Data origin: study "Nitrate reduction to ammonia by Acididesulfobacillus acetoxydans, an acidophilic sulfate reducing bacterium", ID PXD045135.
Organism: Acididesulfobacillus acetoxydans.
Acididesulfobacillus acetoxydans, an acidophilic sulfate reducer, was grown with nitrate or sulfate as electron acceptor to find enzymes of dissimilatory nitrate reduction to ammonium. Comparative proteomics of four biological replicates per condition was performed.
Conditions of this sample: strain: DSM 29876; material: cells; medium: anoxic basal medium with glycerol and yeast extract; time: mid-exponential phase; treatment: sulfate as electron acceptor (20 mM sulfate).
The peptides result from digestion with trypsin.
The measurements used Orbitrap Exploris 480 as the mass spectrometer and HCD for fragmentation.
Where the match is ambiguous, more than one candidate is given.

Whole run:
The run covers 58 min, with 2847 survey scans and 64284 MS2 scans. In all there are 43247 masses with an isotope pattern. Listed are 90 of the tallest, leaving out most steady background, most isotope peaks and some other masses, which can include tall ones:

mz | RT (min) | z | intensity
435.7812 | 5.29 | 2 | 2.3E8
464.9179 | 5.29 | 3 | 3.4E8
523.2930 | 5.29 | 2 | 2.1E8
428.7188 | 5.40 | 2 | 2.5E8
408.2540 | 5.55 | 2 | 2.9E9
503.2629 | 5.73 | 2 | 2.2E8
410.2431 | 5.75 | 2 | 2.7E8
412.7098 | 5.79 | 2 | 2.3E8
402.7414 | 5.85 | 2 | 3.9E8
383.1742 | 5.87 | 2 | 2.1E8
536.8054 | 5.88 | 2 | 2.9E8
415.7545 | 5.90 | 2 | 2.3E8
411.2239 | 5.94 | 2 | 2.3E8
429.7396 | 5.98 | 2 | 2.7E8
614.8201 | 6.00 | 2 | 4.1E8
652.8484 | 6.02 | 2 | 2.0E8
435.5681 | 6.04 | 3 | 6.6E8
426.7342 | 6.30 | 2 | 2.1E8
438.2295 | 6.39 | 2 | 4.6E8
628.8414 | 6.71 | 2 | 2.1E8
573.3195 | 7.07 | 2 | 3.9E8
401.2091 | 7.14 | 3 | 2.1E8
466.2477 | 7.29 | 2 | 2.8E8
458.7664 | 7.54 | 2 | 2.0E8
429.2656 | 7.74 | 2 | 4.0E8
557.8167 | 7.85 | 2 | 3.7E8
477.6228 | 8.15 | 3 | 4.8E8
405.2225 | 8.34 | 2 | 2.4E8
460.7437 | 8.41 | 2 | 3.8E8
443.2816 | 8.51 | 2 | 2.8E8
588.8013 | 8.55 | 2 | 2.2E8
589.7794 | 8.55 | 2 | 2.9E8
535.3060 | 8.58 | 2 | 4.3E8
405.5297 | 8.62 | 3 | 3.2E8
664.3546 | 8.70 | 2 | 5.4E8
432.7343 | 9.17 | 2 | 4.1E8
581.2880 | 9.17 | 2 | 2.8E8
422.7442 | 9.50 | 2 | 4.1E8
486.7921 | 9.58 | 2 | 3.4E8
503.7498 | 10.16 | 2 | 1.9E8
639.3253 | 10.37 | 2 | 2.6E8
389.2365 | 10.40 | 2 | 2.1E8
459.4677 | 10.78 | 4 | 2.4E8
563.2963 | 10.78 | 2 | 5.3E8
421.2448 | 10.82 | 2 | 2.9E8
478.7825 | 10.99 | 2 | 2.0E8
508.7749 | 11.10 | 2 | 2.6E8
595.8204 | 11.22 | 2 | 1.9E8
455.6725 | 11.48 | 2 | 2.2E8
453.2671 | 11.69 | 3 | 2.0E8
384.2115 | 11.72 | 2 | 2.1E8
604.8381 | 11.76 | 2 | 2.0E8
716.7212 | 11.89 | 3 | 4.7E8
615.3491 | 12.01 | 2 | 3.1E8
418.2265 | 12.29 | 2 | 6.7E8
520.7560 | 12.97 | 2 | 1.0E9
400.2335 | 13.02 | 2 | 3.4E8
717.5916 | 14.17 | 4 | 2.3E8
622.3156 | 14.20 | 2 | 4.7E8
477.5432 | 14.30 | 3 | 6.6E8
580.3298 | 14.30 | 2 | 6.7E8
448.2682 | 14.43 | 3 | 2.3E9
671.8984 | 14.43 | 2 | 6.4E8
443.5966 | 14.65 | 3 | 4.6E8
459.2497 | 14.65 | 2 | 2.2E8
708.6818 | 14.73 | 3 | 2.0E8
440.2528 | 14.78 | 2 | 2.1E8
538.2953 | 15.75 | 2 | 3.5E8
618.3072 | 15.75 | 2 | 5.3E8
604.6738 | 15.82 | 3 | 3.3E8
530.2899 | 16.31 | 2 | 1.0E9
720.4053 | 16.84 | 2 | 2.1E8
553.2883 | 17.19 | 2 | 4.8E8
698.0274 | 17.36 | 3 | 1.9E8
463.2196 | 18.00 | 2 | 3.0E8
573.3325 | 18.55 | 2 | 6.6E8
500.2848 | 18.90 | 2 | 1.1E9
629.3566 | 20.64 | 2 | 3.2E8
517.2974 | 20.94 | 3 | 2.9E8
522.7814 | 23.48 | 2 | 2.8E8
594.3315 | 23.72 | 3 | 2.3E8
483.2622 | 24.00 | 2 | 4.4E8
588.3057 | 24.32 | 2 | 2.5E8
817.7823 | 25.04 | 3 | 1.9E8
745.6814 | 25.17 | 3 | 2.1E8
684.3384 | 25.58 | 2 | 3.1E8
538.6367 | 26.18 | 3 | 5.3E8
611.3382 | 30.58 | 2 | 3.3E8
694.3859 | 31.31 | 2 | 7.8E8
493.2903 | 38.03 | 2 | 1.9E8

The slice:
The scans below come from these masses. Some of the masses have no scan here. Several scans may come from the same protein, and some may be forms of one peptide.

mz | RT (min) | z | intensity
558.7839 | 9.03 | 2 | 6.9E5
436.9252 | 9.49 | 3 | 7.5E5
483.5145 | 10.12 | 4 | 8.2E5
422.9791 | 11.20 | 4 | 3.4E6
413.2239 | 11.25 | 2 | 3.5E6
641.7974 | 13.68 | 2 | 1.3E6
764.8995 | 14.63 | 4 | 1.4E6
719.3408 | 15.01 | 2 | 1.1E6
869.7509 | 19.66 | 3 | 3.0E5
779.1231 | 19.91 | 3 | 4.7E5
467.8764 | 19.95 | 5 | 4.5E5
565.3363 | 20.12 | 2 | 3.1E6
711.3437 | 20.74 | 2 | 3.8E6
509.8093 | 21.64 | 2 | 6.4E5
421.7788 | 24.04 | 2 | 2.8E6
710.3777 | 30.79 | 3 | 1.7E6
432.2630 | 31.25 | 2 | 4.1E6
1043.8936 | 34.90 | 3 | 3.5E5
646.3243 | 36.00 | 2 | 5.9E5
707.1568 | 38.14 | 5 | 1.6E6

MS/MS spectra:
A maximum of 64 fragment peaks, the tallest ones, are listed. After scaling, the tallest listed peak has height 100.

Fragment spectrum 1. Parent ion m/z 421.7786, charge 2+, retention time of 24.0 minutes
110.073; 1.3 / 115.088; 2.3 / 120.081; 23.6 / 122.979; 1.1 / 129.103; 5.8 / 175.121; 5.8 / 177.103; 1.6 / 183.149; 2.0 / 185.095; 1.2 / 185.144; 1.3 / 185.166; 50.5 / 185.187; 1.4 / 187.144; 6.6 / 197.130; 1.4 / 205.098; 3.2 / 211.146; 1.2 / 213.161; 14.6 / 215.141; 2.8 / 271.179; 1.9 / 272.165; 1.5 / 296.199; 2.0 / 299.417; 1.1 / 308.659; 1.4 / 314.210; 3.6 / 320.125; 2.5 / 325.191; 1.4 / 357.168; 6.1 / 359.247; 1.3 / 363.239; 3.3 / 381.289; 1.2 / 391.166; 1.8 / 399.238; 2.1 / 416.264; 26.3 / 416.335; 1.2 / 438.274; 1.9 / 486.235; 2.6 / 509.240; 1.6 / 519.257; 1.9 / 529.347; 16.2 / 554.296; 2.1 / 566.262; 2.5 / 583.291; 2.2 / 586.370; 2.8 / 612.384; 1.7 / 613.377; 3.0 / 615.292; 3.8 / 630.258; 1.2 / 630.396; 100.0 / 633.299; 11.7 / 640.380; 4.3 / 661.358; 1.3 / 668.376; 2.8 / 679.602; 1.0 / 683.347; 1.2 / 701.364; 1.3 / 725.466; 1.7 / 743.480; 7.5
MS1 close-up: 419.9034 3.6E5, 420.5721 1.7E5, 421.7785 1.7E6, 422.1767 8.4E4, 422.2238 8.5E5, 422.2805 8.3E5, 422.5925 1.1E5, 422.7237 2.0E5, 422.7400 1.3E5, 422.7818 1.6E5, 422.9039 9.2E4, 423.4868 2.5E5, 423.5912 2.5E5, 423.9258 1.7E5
First choice: VITLGALR, 0.99
Explained peaks: 175.121 = y1; 185.166 = a2; 187.144 = internal IT-28; 197.130 = internal IT-18; 213.161 = b2; 215.141 = internal IT; 271.179 = y2-17; 272.165 = internal TLG; 296.199 = b3-18; 314.210 = b3; 359.247 = y3; 363.239 = y7-18^2+; 399.238 = y4-17; 416.264 = y4; 529.347 = y5; 612.384 = y6-18; 613.377 = y6-17; 630.396 = y6; 725.466 = y7-18; 743.480 = y7

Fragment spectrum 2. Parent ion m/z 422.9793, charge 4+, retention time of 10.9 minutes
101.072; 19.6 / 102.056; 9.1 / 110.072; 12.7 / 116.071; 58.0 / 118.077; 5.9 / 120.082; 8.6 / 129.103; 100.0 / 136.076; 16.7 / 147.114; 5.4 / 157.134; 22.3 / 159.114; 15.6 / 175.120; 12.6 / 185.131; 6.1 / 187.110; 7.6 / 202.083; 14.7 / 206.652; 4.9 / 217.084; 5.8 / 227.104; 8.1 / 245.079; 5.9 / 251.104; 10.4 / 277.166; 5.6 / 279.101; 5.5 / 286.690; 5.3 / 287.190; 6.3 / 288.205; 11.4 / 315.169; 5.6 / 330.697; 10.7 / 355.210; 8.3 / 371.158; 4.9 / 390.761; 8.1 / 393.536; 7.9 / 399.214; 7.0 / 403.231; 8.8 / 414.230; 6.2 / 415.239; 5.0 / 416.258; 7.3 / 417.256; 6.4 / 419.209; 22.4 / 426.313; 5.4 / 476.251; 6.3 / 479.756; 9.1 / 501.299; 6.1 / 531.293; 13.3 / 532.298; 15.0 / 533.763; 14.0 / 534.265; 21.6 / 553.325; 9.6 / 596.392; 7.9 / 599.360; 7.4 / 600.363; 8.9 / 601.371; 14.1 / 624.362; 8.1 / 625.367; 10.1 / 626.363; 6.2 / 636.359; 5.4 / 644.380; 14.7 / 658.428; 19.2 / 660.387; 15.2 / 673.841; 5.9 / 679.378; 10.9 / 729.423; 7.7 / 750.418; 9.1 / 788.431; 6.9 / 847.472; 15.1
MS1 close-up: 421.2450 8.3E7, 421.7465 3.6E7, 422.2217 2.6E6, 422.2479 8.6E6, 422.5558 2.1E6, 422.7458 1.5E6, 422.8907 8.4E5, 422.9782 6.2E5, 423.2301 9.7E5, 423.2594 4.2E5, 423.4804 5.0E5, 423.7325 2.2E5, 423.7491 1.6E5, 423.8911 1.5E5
First choice: IKTPSADEPAFQKEK, 0.90
Explained peaks: 101.072 = Q immonium; 102.056 = E immonium; 120.082 = F immonium; 129.103 = y1-18; 147.114 = y1; 415.239 = y7-18^2+; 479.756 = y8-18^2+; 673.841 = y12^2+; 679.378 = y5; 750.418 = y6; 847.472 = y7

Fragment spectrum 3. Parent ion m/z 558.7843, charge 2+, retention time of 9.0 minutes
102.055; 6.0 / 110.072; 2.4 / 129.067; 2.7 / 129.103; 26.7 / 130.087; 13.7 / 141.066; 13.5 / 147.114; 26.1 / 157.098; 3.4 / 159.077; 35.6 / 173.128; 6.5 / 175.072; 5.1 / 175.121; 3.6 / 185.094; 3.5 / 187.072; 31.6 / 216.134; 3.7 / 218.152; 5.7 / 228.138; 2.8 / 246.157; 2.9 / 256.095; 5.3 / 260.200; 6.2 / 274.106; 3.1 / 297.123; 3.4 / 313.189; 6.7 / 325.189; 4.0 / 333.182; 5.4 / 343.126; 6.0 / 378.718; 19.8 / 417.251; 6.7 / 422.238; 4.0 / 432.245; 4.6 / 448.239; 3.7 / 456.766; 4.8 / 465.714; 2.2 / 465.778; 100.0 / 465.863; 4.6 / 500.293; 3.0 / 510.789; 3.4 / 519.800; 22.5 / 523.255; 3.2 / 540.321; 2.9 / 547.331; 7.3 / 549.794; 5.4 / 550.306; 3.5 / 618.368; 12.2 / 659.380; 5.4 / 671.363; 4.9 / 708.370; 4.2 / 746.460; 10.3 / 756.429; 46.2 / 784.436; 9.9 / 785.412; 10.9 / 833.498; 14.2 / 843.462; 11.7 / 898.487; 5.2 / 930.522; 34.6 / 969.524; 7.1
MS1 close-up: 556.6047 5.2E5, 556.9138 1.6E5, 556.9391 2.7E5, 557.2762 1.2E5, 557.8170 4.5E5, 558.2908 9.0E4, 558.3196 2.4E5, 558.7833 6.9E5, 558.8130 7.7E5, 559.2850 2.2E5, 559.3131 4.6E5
First choice: GESSPVQVGEK, 0.99
Explained peaks: 102.055 = E immonium; 129.103 = y1-18; 130.087 = y1-17; 147.114 = y1; 159.077 = a2; 187.072 = b2; 256.095 = b3-18; 274.106 = b3; 325.189 = internal PVQ; 333.182 = y3; 343.126 = b4-18; 378.718 = y7^2+; 422.238 = y8^2+; 432.245 = y4; 659.380 = y6; 756.429 = y7; 843.462 = y8
Another precursor seems to contribute: GEPSKAGVMLK/2 at m/z 558.81, with 260.200 = y2; 547.331 = y5; 618.368 = y6; 746.460 = y7; 833.498 = y8

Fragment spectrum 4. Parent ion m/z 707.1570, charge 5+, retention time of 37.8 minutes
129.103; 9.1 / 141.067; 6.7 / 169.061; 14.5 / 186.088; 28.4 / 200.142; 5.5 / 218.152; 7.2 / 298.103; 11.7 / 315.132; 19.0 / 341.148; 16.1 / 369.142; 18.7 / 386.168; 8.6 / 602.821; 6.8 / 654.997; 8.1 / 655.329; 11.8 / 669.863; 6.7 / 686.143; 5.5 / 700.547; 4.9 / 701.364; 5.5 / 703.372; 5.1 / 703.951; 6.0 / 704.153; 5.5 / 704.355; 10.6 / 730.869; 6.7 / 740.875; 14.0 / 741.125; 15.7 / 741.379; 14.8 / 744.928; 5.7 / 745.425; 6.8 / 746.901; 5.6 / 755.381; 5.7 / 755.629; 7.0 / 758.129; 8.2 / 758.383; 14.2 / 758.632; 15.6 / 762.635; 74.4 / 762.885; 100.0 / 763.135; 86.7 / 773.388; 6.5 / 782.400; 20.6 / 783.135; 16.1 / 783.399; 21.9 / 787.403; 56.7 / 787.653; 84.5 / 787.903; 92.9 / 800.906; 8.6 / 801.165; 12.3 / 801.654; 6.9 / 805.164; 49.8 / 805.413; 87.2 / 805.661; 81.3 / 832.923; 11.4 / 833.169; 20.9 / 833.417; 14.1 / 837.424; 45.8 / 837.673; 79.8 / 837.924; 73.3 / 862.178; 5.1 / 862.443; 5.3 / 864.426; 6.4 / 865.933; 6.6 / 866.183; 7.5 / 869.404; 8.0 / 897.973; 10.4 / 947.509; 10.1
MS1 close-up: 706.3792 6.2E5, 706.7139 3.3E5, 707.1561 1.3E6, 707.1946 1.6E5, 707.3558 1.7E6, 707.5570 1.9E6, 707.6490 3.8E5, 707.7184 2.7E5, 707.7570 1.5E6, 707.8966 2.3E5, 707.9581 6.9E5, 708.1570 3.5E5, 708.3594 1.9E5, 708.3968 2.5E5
First choice: unknown

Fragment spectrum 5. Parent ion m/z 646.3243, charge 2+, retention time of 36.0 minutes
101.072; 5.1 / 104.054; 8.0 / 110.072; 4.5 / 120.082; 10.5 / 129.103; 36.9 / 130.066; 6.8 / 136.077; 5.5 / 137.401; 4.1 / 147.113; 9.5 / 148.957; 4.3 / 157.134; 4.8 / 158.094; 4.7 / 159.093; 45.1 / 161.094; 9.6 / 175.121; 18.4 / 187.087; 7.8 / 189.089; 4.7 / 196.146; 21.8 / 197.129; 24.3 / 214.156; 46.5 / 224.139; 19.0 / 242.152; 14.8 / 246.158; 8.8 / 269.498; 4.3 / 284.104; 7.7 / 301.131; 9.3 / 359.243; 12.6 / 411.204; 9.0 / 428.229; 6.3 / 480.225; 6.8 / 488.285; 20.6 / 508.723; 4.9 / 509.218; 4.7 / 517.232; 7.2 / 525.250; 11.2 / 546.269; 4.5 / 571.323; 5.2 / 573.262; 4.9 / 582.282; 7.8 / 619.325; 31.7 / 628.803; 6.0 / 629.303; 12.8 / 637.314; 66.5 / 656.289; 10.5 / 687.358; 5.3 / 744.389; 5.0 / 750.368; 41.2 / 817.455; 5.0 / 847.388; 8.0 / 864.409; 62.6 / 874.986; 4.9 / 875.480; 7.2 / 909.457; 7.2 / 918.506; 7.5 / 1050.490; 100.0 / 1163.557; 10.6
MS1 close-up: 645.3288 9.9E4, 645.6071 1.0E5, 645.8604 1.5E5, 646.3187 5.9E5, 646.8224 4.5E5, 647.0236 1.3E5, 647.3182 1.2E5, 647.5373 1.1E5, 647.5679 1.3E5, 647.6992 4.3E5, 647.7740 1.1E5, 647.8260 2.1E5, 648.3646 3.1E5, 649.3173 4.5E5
First choice: QLWNMMELAR, 0.99
Explained peaks: 101.072 = a1; 104.054 = M immonium; 158.094 = y1-17; 159.093 = W immonium; 175.121 = y1; 214.156 = a2; 224.139 = b2-18; 242.152 = b2; 246.158 = y2; 301.131 = internal WN; 359.243 = y3; 411.204 = b3-17; 428.229 = b3; 488.285 = y4; 517.232 = y8-17^2+; 525.250 = b4-17; 582.282 = y9^2+; 619.325 = y5; 637.314 = precursor-18^2+; 656.289 = b5-17; 750.368 = y6; 847.388 = y7-17; 864.409 = y7; 1050.490 = y8; 1163.557 = y9

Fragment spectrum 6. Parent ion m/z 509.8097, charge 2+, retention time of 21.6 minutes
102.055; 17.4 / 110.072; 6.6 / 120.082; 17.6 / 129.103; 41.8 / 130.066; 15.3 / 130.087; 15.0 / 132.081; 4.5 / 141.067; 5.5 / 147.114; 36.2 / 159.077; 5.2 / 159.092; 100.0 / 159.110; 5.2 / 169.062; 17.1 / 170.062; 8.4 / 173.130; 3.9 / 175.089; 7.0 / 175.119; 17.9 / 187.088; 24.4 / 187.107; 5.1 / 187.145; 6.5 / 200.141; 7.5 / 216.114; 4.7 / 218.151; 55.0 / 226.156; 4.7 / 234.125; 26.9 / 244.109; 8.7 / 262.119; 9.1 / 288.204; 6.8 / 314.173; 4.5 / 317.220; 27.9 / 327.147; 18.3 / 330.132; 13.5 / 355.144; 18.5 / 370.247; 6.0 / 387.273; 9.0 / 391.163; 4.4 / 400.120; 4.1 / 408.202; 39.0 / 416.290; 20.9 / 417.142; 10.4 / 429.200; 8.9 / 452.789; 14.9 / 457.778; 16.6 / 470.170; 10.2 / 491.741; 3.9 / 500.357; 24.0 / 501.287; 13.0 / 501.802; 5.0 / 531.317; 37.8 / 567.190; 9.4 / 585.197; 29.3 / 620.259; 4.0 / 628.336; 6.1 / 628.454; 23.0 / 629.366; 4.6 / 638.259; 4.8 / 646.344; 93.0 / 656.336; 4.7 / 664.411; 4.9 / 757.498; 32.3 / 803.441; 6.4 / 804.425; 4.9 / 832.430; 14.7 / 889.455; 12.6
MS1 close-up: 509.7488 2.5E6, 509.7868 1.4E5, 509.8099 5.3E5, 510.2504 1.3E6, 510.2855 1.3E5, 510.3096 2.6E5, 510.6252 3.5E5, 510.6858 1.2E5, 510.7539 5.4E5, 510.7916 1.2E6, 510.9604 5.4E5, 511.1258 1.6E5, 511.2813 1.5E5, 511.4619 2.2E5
First choice: NFEKLVLR, 0.99
Explained peaks: 102.055 = E immonium; 120.082 = F immonium; 175.119 = y1; 234.125 = a2; 244.109 = b2-18; 262.119 = b2; 288.204 = y2; 370.247 = y3-17; 387.273 = y3; 391.163 = b3; 452.789 = y7^2+; 500.357 = y4; 628.454 = y5; 757.498 = y6
Another precursor seems to contribute: EGWDDVVAK/2 at m/z 509.75, with 147.114 = y1; 218.151 = y2; 317.220 = y3; 416.290 = y4; 531.317 = y5; 646.344 = y6; 832.430 = y7

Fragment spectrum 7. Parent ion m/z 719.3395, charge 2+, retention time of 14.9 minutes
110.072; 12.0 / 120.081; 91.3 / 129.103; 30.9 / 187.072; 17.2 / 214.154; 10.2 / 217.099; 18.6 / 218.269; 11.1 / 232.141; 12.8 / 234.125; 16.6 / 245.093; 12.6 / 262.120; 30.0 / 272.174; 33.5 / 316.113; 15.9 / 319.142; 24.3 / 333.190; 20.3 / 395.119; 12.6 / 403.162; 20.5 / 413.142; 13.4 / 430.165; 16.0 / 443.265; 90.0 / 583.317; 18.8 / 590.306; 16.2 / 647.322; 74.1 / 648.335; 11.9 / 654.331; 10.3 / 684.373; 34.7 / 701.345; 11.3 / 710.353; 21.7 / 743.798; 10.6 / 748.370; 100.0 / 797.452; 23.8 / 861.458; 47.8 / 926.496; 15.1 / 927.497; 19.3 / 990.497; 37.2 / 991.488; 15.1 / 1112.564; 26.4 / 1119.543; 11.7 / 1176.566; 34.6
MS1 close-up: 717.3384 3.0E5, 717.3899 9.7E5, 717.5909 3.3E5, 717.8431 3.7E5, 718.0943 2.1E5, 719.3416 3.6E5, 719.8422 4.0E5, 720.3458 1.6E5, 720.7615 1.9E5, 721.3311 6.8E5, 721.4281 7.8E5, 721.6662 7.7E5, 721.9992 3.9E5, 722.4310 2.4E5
First choice: FNGEELTGM[Oxidation]PAQK, 0.99
Explained peaks: 120.081 = F immonium; 129.103 = y1-18; 187.072 = internal GE; 234.125 = a2; 245.093 = b2-17; 262.120 = b2; 316.113 = internal GEE; 319.142 = b3; 443.265 = y4; 590.306 = y5; 647.322 = y6; 684.373 = y7-64; 748.370 = y7; 797.452 = y8-64; 861.458 = y8; 926.496 = y9-64; 990.497 = y9; 1112.564 = y11-64; 1119.543 = y10; 1176.566 = y11

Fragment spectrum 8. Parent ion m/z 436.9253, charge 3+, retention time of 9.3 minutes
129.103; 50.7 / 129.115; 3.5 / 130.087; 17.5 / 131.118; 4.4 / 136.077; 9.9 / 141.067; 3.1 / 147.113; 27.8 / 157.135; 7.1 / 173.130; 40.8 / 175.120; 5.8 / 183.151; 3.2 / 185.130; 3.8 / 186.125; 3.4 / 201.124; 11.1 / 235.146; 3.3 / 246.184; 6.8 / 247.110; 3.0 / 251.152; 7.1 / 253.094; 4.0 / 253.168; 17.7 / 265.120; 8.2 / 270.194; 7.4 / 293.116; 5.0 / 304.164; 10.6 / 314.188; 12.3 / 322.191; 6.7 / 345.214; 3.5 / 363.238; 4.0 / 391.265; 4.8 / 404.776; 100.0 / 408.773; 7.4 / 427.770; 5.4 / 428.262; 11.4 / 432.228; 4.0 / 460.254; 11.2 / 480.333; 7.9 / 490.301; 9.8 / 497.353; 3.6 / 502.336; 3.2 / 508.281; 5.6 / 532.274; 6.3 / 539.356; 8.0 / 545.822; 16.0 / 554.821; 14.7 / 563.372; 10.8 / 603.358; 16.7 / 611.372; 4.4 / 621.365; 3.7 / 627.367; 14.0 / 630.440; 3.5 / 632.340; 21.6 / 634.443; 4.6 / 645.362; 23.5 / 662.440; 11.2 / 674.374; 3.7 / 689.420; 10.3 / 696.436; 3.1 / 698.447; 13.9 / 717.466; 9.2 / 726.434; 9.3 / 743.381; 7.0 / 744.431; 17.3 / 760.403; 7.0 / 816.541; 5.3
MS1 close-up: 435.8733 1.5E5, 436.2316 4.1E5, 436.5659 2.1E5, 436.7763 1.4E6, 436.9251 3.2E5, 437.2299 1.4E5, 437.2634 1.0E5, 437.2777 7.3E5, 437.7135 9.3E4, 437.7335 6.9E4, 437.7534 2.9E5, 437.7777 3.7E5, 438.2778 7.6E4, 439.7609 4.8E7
First choice: SLEYVSKNKIK, 0.99
Explained peaks: 129.103 = y1-18; 130.087 = y1-17; 136.077 = Y immonium; 147.113 = y1; 173.130 = a2; 201.124 = b2; 408.773 = y7^2+; 490.301 = y8^2+; 502.336 = y4; 545.822 = y9-18^2+; 554.821 = y9^2+; 611.372 = y10^2+; 630.440 = y5; 717.466 = y6; 816.541 = y7

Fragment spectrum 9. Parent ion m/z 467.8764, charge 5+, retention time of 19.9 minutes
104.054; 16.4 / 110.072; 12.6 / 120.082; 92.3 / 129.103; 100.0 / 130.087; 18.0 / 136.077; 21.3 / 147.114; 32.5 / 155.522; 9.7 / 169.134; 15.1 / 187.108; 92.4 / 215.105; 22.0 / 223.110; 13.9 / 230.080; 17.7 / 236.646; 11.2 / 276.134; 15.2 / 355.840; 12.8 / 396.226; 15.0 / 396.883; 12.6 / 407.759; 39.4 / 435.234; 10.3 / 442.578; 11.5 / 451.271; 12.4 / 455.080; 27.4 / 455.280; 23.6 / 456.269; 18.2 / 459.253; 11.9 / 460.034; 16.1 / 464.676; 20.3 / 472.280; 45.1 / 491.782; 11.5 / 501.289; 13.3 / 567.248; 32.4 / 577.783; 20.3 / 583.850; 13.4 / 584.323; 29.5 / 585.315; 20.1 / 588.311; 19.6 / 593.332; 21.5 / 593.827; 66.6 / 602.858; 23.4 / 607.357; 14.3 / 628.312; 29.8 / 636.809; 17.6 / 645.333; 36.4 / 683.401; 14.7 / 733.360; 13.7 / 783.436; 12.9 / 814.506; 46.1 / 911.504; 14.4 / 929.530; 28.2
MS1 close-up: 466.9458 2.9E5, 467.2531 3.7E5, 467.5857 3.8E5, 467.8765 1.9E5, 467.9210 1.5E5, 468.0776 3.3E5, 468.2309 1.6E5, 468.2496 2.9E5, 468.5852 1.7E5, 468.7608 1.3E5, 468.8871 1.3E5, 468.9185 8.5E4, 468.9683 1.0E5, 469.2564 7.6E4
First choice: M[Oxidation]KIKPLDDRVLVKPVDPVEK, 0.90
Explained peaks: 104.054 = M immonium; 129.103 = y1-18; 130.087 = y1-17; 147.114 = y1; 236.646 = y4^2+; 276.134 = b2; 455.080 = precursor-64^5+; 455.280 = precursor-64^5+ iso1; 456.269 = y8^2+; 472.280 = y4; 783.436 = y7

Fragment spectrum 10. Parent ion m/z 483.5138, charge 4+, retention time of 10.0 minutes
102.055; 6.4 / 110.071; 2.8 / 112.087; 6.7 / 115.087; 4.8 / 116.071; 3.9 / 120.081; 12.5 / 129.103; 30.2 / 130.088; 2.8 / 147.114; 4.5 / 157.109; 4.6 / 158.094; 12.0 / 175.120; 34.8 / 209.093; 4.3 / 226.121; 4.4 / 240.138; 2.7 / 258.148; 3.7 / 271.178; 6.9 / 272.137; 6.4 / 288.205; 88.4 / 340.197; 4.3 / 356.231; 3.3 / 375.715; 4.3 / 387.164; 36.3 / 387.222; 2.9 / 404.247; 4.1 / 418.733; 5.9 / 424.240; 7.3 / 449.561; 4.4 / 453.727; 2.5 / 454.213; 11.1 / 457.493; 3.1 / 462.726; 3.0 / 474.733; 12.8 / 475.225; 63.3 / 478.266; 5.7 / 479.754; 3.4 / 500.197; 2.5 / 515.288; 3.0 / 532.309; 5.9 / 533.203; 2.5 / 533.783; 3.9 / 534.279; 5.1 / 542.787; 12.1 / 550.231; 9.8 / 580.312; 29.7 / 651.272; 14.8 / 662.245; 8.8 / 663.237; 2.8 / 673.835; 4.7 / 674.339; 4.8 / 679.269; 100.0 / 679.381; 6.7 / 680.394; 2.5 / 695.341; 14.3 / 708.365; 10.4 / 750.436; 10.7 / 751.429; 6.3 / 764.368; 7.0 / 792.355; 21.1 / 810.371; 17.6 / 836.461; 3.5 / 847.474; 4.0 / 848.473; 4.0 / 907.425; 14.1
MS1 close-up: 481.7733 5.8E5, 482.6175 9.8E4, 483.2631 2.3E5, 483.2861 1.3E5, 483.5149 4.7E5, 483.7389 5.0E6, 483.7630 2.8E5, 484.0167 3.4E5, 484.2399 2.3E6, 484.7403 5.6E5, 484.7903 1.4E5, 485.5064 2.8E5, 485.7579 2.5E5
Relative to scan 2, this peptide measures about 242.14 Da heavier. Recurring here: scan 2's y1, y5, y7 and y12^2+.
First choice: NKIKTPSADEPAFQKEK, 0.99
Explained peaks: 102.055 = E immonium; 120.081 = F immonium; 129.103 = y1-18; 130.088 = y1-17; 147.114 = y1; 226.121 = b2-17; 258.148 = y2-18; 340.197 = y5^2+; 356.231 = b3; 375.715 = y6^2+; 387.222 = y3-17; 404.247 = y3; 424.240 = y7^2+; 449.561 = y12^3+; 478.266 = b9^2+; 479.754 = y8-18^2+; 515.288 = y4-17; 532.309 = y4; 533.783 = b10-18^2+; 534.279 = b10-17^2+; 542.787 = b10^2+; 673.835 = y12^2+; 674.339 = y12^2+ iso1; 679.381 = y5; 847.474 = y7; 848.473 = y7 iso1
Another precursor seems to contribute: RDDYELR/2 at m/z 483.74, with 175.120 = y1; 272.137 = b2; 288.205 = y2; 387.164 = b3; 550.231 = b4; 580.312 = y4; 679.269 = b5; 695.341 = y5; 792.355 = b6; 810.371 = y6

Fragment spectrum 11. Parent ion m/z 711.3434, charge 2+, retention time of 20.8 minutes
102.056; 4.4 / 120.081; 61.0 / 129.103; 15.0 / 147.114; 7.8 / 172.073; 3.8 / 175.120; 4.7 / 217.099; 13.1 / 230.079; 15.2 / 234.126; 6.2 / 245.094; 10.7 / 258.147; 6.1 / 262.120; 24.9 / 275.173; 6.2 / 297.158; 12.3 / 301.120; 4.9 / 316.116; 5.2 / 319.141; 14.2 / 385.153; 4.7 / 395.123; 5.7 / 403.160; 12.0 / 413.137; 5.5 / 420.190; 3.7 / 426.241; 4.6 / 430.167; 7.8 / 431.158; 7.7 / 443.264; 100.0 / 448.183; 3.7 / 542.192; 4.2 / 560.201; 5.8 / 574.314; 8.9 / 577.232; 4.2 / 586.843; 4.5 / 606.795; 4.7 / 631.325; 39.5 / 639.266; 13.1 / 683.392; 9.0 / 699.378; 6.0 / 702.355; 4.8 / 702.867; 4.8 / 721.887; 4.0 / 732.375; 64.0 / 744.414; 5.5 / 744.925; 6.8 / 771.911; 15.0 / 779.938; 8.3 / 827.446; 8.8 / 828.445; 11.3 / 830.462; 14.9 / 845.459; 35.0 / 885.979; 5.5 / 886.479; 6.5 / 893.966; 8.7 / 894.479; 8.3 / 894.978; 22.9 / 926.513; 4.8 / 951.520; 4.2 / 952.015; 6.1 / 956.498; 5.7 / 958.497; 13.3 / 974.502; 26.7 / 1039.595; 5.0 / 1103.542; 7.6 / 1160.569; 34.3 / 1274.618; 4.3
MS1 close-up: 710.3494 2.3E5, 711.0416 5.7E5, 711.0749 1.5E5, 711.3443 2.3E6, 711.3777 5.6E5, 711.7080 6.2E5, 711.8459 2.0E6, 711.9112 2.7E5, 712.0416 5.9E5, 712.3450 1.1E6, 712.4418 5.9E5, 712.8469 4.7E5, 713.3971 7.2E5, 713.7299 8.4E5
Compared with scan 7, the neutral mass is about 15.99 Da lighter. Recurring here: scan 7's b2, b3 and y4. Shifted by that mass: scan 7's y6 to 631.325, y7 to 732.375, y8 to 845.459, y9 to 974.502, y10 to 1103.542.
First choice: FNGEELTGMPAQK, 0.99
Explained peaks: 102.056 = E immonium; 120.081 = F immonium; 129.103 = y1-18; 147.114 = y1; 172.073 = internal NG; 234.126 = a2; 245.094 = b2-17; 258.147 = y2-17; 262.120 = b2; 275.173 = y2; 297.158 = internal PAQ; 316.116 = internal GEE; 319.141 = b3; 420.190 = a4; 426.241 = y4-17; 431.158 = b4-17; 443.264 = y4; 448.183 = b4; 560.201 = b5-17; 577.232 = b5; 631.325 = y6; 732.375 = y7; 827.446 = y8-18; 845.459 = y8; 956.498 = y9-18; 974.502 = y9; 1103.542 = y10; 1160.569 = y11; 1274.618 = y12

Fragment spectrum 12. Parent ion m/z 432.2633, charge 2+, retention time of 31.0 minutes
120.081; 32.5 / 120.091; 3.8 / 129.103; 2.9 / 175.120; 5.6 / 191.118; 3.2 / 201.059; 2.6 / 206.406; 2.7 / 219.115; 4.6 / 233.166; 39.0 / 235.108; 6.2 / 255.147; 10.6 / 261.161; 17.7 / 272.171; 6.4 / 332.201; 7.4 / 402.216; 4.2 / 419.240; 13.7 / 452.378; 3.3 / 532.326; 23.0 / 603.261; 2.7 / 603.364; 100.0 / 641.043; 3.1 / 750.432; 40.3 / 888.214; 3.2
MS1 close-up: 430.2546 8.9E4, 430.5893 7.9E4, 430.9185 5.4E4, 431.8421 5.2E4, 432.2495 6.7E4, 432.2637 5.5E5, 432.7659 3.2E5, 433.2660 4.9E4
First choice: IFAIFPR, 0.99
Explained peaks: 120.081 = F immonium; 175.120 = y1; 191.118 = internal FA-28; 219.115 = internal FA; 233.166 = a2; 255.147 = y2-17; 261.161 = b2; 272.171 = y2; 332.201 = b3; 402.216 = y3-17; 419.240 = y3; 532.326 = y4; 603.364 = y5; 750.432 = y6

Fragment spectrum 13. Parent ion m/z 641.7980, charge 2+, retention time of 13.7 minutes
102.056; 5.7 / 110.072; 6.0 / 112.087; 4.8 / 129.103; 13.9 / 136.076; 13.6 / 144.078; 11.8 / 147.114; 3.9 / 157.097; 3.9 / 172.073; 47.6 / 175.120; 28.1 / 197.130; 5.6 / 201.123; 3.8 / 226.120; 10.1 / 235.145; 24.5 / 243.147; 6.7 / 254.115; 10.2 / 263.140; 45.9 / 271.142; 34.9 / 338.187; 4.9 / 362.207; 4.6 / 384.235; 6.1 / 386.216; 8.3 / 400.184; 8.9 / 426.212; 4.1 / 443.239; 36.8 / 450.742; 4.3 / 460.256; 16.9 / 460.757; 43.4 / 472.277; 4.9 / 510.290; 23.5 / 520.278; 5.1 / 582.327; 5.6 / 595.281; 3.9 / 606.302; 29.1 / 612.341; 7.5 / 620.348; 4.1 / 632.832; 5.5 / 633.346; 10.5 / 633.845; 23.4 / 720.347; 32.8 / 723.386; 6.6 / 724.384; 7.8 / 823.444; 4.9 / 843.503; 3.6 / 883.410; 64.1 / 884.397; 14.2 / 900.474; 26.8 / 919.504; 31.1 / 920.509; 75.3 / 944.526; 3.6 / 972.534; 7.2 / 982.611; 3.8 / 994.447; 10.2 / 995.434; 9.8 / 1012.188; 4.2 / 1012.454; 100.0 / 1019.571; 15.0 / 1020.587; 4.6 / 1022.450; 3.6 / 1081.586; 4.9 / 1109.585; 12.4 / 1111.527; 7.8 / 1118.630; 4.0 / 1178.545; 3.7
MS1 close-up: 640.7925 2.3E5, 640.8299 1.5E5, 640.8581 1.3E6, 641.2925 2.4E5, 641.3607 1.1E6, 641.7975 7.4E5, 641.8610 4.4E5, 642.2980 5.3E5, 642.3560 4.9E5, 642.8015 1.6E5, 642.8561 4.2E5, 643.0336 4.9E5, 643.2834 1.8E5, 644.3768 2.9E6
First choice: NGVEYNYGPNR, 0.99
Explained peaks: 102.056 = E immonium; 112.087 = R-17 immonium; 129.103 = internal GV-28; 136.076 = Y immonium; 144.078 = a2; 157.097 = internal GV; 172.073 = b2; 175.120 = y1; 243.147 = a3; 254.115 = b3-17; 271.142 = b3; 386.216 = y3; 400.184 = b4; 426.212 = y4-17; 443.239 = y4; 606.302 = y5; 720.347 = y6; 883.410 = y7; 994.447 = y8-18; 995.434 = y8-17; 1012.454 = y8; 1111.527 = y9

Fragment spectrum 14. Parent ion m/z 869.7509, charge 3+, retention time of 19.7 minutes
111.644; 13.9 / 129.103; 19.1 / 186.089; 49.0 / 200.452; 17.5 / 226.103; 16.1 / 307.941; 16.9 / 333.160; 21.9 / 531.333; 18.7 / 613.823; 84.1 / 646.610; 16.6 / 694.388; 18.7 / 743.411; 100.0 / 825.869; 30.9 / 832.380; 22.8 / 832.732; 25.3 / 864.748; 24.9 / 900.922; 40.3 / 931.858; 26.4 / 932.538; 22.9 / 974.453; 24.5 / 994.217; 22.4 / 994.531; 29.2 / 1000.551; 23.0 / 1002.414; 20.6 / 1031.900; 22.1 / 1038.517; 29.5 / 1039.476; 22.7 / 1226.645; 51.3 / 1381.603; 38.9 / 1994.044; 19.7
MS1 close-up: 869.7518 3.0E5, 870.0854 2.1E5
First choice: GQFAQKFGSDEGEPEEKPDVSGRI, 0.90
Explained peaks: 186.089 = b2; 333.160 = b3; 531.333 = y5; 613.823 = y11^2+; 743.411 = y7; 900.922 = y17^2+; 974.453 = y18^2+; 1000.551 = y9; 1038.517 = y19^2+; 1226.645 = y11; 1381.603 = b13

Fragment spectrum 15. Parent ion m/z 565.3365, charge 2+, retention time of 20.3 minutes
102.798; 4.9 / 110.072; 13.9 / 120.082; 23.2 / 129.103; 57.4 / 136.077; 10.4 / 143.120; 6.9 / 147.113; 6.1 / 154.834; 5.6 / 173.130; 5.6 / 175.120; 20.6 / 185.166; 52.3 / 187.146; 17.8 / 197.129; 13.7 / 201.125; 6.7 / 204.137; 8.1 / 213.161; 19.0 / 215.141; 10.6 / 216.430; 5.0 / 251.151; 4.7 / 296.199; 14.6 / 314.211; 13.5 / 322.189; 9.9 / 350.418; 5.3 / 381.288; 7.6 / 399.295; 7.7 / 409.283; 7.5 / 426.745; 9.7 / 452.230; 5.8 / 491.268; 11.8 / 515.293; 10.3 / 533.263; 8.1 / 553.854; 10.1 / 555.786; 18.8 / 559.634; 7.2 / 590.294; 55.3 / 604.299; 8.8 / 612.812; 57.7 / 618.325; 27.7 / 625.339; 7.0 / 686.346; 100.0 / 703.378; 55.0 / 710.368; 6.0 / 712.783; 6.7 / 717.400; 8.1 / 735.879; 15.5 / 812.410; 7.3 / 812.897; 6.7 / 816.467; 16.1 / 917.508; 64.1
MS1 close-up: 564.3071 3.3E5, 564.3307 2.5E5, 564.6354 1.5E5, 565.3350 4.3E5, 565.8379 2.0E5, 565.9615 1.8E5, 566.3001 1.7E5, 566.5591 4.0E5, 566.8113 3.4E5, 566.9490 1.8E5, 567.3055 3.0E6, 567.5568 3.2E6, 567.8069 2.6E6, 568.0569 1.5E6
First choice: IVTLIGSNGAGK, 0.60; alternatively IVTLLGSNGAGK, 0.35
Explained peaks (top candidate): 129.103 = y1-18; 147.113 = y1; 173.130 = internal VT-28; 185.166 = a2; 187.146 = internal TL-28; 197.129 = internal TL-18; 201.125 = internal VT; 204.137 = y2; 213.161 = b2; 215.141 = internal TL; 296.199 = b3-18; 314.211 = b3; 409.283 = b4-18; 533.263 = y6; 590.294 = y7; 686.346 = y8-17; 703.378 = y8; 816.467 = y9; 917.508 = y10

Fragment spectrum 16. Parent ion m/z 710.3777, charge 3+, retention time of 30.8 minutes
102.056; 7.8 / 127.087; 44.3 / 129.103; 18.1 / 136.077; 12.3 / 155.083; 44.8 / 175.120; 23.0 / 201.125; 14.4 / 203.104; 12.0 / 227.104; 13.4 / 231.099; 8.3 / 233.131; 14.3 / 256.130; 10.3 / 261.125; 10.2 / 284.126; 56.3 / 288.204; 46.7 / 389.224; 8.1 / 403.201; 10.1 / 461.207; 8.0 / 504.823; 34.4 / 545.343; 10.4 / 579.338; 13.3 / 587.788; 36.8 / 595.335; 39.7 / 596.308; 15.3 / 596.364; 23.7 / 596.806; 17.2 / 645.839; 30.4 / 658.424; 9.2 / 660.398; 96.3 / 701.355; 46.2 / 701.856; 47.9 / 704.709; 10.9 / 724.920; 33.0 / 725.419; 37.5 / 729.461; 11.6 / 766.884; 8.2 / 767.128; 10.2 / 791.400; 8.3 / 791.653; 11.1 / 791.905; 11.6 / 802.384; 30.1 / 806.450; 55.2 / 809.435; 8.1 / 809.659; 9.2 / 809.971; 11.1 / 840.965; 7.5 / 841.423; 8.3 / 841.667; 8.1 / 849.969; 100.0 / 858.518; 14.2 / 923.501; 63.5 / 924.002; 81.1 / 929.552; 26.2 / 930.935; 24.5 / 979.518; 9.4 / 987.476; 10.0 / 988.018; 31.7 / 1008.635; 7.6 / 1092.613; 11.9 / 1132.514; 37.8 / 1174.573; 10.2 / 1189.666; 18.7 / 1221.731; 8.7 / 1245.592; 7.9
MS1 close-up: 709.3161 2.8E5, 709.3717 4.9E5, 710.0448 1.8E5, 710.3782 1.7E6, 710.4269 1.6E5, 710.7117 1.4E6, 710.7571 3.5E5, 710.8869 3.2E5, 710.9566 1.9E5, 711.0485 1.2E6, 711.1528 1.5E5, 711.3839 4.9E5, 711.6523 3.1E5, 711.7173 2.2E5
First choice: GPEFSYEPVDVSLIPPRAR, 0.99
Explained peaks: 102.056 = E immonium; 127.087 = a2; 136.077 = Y immonium; 155.083 = b2; 175.120 = y1; 201.125 = internal SL; 227.104 = internal PE; 256.130 = a3; 284.126 = b3; 461.207 = internal PEFS; 504.823 = y9^2+; 579.338 = y5-17; 596.364 = y5; 660.398 = y12^2+; 704.709 = precursor-17^3+; 724.920 = y13^2+; 725.419 = y13^2+ iso1; 806.450 = y14^2+; 840.965 = y15-18^2+; 849.969 = y15^2+; 923.501 = y16^2+; 924.002 = y16^2+ iso1; 979.518 = y17-17^2+; 988.018 = y17^2+; 1008.635 = y9
Another precursor seems to contribute: TEPYAEAITGLVR/2 at m/z 710.38, with 231.099 = b2; 545.343 = y5; 658.424 = y6; 729.461 = y7; 929.552 = y9; 1092.613 = y10; 1189.666 = y11

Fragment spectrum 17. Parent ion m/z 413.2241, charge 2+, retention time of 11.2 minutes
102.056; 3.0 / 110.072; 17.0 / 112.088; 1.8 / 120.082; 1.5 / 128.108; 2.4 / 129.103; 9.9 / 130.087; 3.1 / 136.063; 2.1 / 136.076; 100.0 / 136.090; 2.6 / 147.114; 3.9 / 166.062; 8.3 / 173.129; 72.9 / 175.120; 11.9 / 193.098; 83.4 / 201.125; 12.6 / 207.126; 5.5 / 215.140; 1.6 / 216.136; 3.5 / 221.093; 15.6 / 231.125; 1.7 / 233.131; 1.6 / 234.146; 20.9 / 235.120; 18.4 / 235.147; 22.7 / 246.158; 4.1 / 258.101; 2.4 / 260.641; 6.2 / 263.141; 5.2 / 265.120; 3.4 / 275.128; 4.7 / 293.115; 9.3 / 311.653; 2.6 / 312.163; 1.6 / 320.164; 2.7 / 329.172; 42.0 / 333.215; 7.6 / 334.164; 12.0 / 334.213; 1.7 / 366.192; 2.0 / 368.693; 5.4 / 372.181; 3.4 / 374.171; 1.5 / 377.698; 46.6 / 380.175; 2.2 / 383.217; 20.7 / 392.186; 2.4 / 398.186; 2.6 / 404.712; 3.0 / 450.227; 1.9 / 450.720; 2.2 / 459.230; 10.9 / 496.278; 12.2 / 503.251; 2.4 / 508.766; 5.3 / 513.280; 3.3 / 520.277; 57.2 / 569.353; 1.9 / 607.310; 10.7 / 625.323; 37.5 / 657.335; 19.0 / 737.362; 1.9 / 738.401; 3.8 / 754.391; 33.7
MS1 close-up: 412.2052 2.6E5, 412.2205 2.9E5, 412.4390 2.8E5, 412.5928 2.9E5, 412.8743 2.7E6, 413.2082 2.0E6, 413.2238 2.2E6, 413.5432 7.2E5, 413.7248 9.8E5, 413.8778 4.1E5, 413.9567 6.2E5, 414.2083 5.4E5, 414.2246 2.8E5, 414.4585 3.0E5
Against scan 8, this peptide measures about 483.32 Da lighter. The peaks in common include that scan's b2 and y1. Moved by the same mass: that scan's y6 to 234.146 (y2 here), y7 to 333.215 (y3 here).
First choice: SLEYVSK, 0.99
Explained peaks: 102.056 = E immonium; 129.103 = y1-18; 130.087 = y1-17; 136.076 = Y immonium; 147.114 = y1; 173.129 = a2; 201.125 = b2; 216.136 = y2-18; 234.146 = y2; 333.215 = y3; 374.171 = internal EYV-18; 392.186 = internal EYV; 404.712 = precursor-17^2+; 496.278 = y4; 607.310 = y5-18; 625.323 = y5; 738.401 = y6
Another precursor seems to contribute: GYVYPHHHAR/3 at m/z 412.87, with 175.120 = y1; 221.093 = b2; 246.158 = y2; 320.164 = b3; 383.217 = y3; 520.277 = y4; 657.335 = y5; 754.391 = y6

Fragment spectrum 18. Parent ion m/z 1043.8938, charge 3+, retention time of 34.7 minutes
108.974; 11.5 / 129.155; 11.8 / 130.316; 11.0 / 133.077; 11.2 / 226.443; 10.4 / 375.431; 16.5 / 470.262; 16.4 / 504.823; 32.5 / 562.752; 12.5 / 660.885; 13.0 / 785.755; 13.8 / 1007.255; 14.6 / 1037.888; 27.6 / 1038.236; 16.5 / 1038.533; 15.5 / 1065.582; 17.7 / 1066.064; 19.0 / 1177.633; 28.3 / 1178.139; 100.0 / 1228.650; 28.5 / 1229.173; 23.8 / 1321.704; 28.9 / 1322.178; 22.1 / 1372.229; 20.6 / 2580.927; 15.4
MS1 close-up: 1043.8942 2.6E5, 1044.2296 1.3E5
First choice: no peptide assigned

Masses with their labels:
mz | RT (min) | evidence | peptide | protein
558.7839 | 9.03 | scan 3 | GESSPVQVGEK | 4TM region of DNA translocase FtsK/SpoIIIE (A0A8S0XZI9)
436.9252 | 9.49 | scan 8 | SLEYVSKNKIK | succinate dehydrogenase (A0A8S0X5Q6)
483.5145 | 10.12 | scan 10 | NKIKTPSADEPAFQKEK | succinate dehydrogenase (A0A8S0X5Q6)
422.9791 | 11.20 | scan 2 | IKTPSADEPAFQKEK | succinate dehydrogenase (A0A8S0X5Q6)
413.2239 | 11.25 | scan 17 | SLEYVSK | succinate dehydrogenase (A0A8S0X5Q6)
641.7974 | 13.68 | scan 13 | NGVEYNYGPNR | Predicted metal-binding protein (A0A8S0W6X1)
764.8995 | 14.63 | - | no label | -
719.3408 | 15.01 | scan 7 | FNGEELTGM[Oxidation]PAQK | ABC transporter (A0A8S0WE29)
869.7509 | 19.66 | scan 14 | GQFAQKFGSDEGEPEEKPDVSGRI | 4TM region of DNA translocase FtsK/SpoIIIE (A0A8S0XZI9)
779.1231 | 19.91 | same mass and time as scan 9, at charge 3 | M[Oxidation]KIKPLDDRVLVKPVDPVEK | groES
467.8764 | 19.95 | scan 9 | M[Oxidation]KIKPLDDRVLVKPVDPVEK | groES
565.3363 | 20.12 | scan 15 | IVTLIGSNGAGK (I or L uncertain) | ABC transporter (A0A8S0WE29)
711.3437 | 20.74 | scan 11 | FNGEELTGMPAQK | ABC transporter (A0A8S0WE29)
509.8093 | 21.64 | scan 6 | NFEKLVLR | Predicted metal-binding protein (A0A8S0W6X1)
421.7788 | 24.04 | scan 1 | VITLGALR | succinate dehydrogenase (A0A8S0X5Q6)
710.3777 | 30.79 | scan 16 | GPEFSYEPVDVSLIPPRAR | succinate dehydrogenase (A0A8S0X5Q6)
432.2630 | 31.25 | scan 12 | IFAIFPR | ABC transporter (A0A8S0WE29)
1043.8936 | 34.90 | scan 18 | no label | -
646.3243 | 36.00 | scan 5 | QLWNMMELAR | succinate dehydrogenase (A0A8S0X5Q6)
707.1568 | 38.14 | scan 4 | no label | -

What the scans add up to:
- Scans 1, 2, 5, 8, 10, 16 and 17: 7 peptides of succinate dehydrogenase (DEACI_2530, A0A8S0X5Q6). These scans cover residues 403-426, 504-521 and 554-572 of its 577 residues.
- Scans 3 and 14: 2 peptides of 4TM region of DNA translocase FtsK/SpoIIIE (DEACI_0382, A0A8S0XZI9). These scans cover residues 204-214 and 779-802 of its 802 residues.
- Scans 6 and 13: 2 peptides of Predicted metal-binding protein (DEACI_0861, A0A8S0W6X1). These scans cover residues 99-106 and 159-169 of its 179 residues.
- Scans 7, 11, 12 and 15: 3 peptides of ABC transporter (DEACI_0431, A0A8S0WE29). These scans cover residues 29-40, 60-72 and 117-123 of its 234 residues.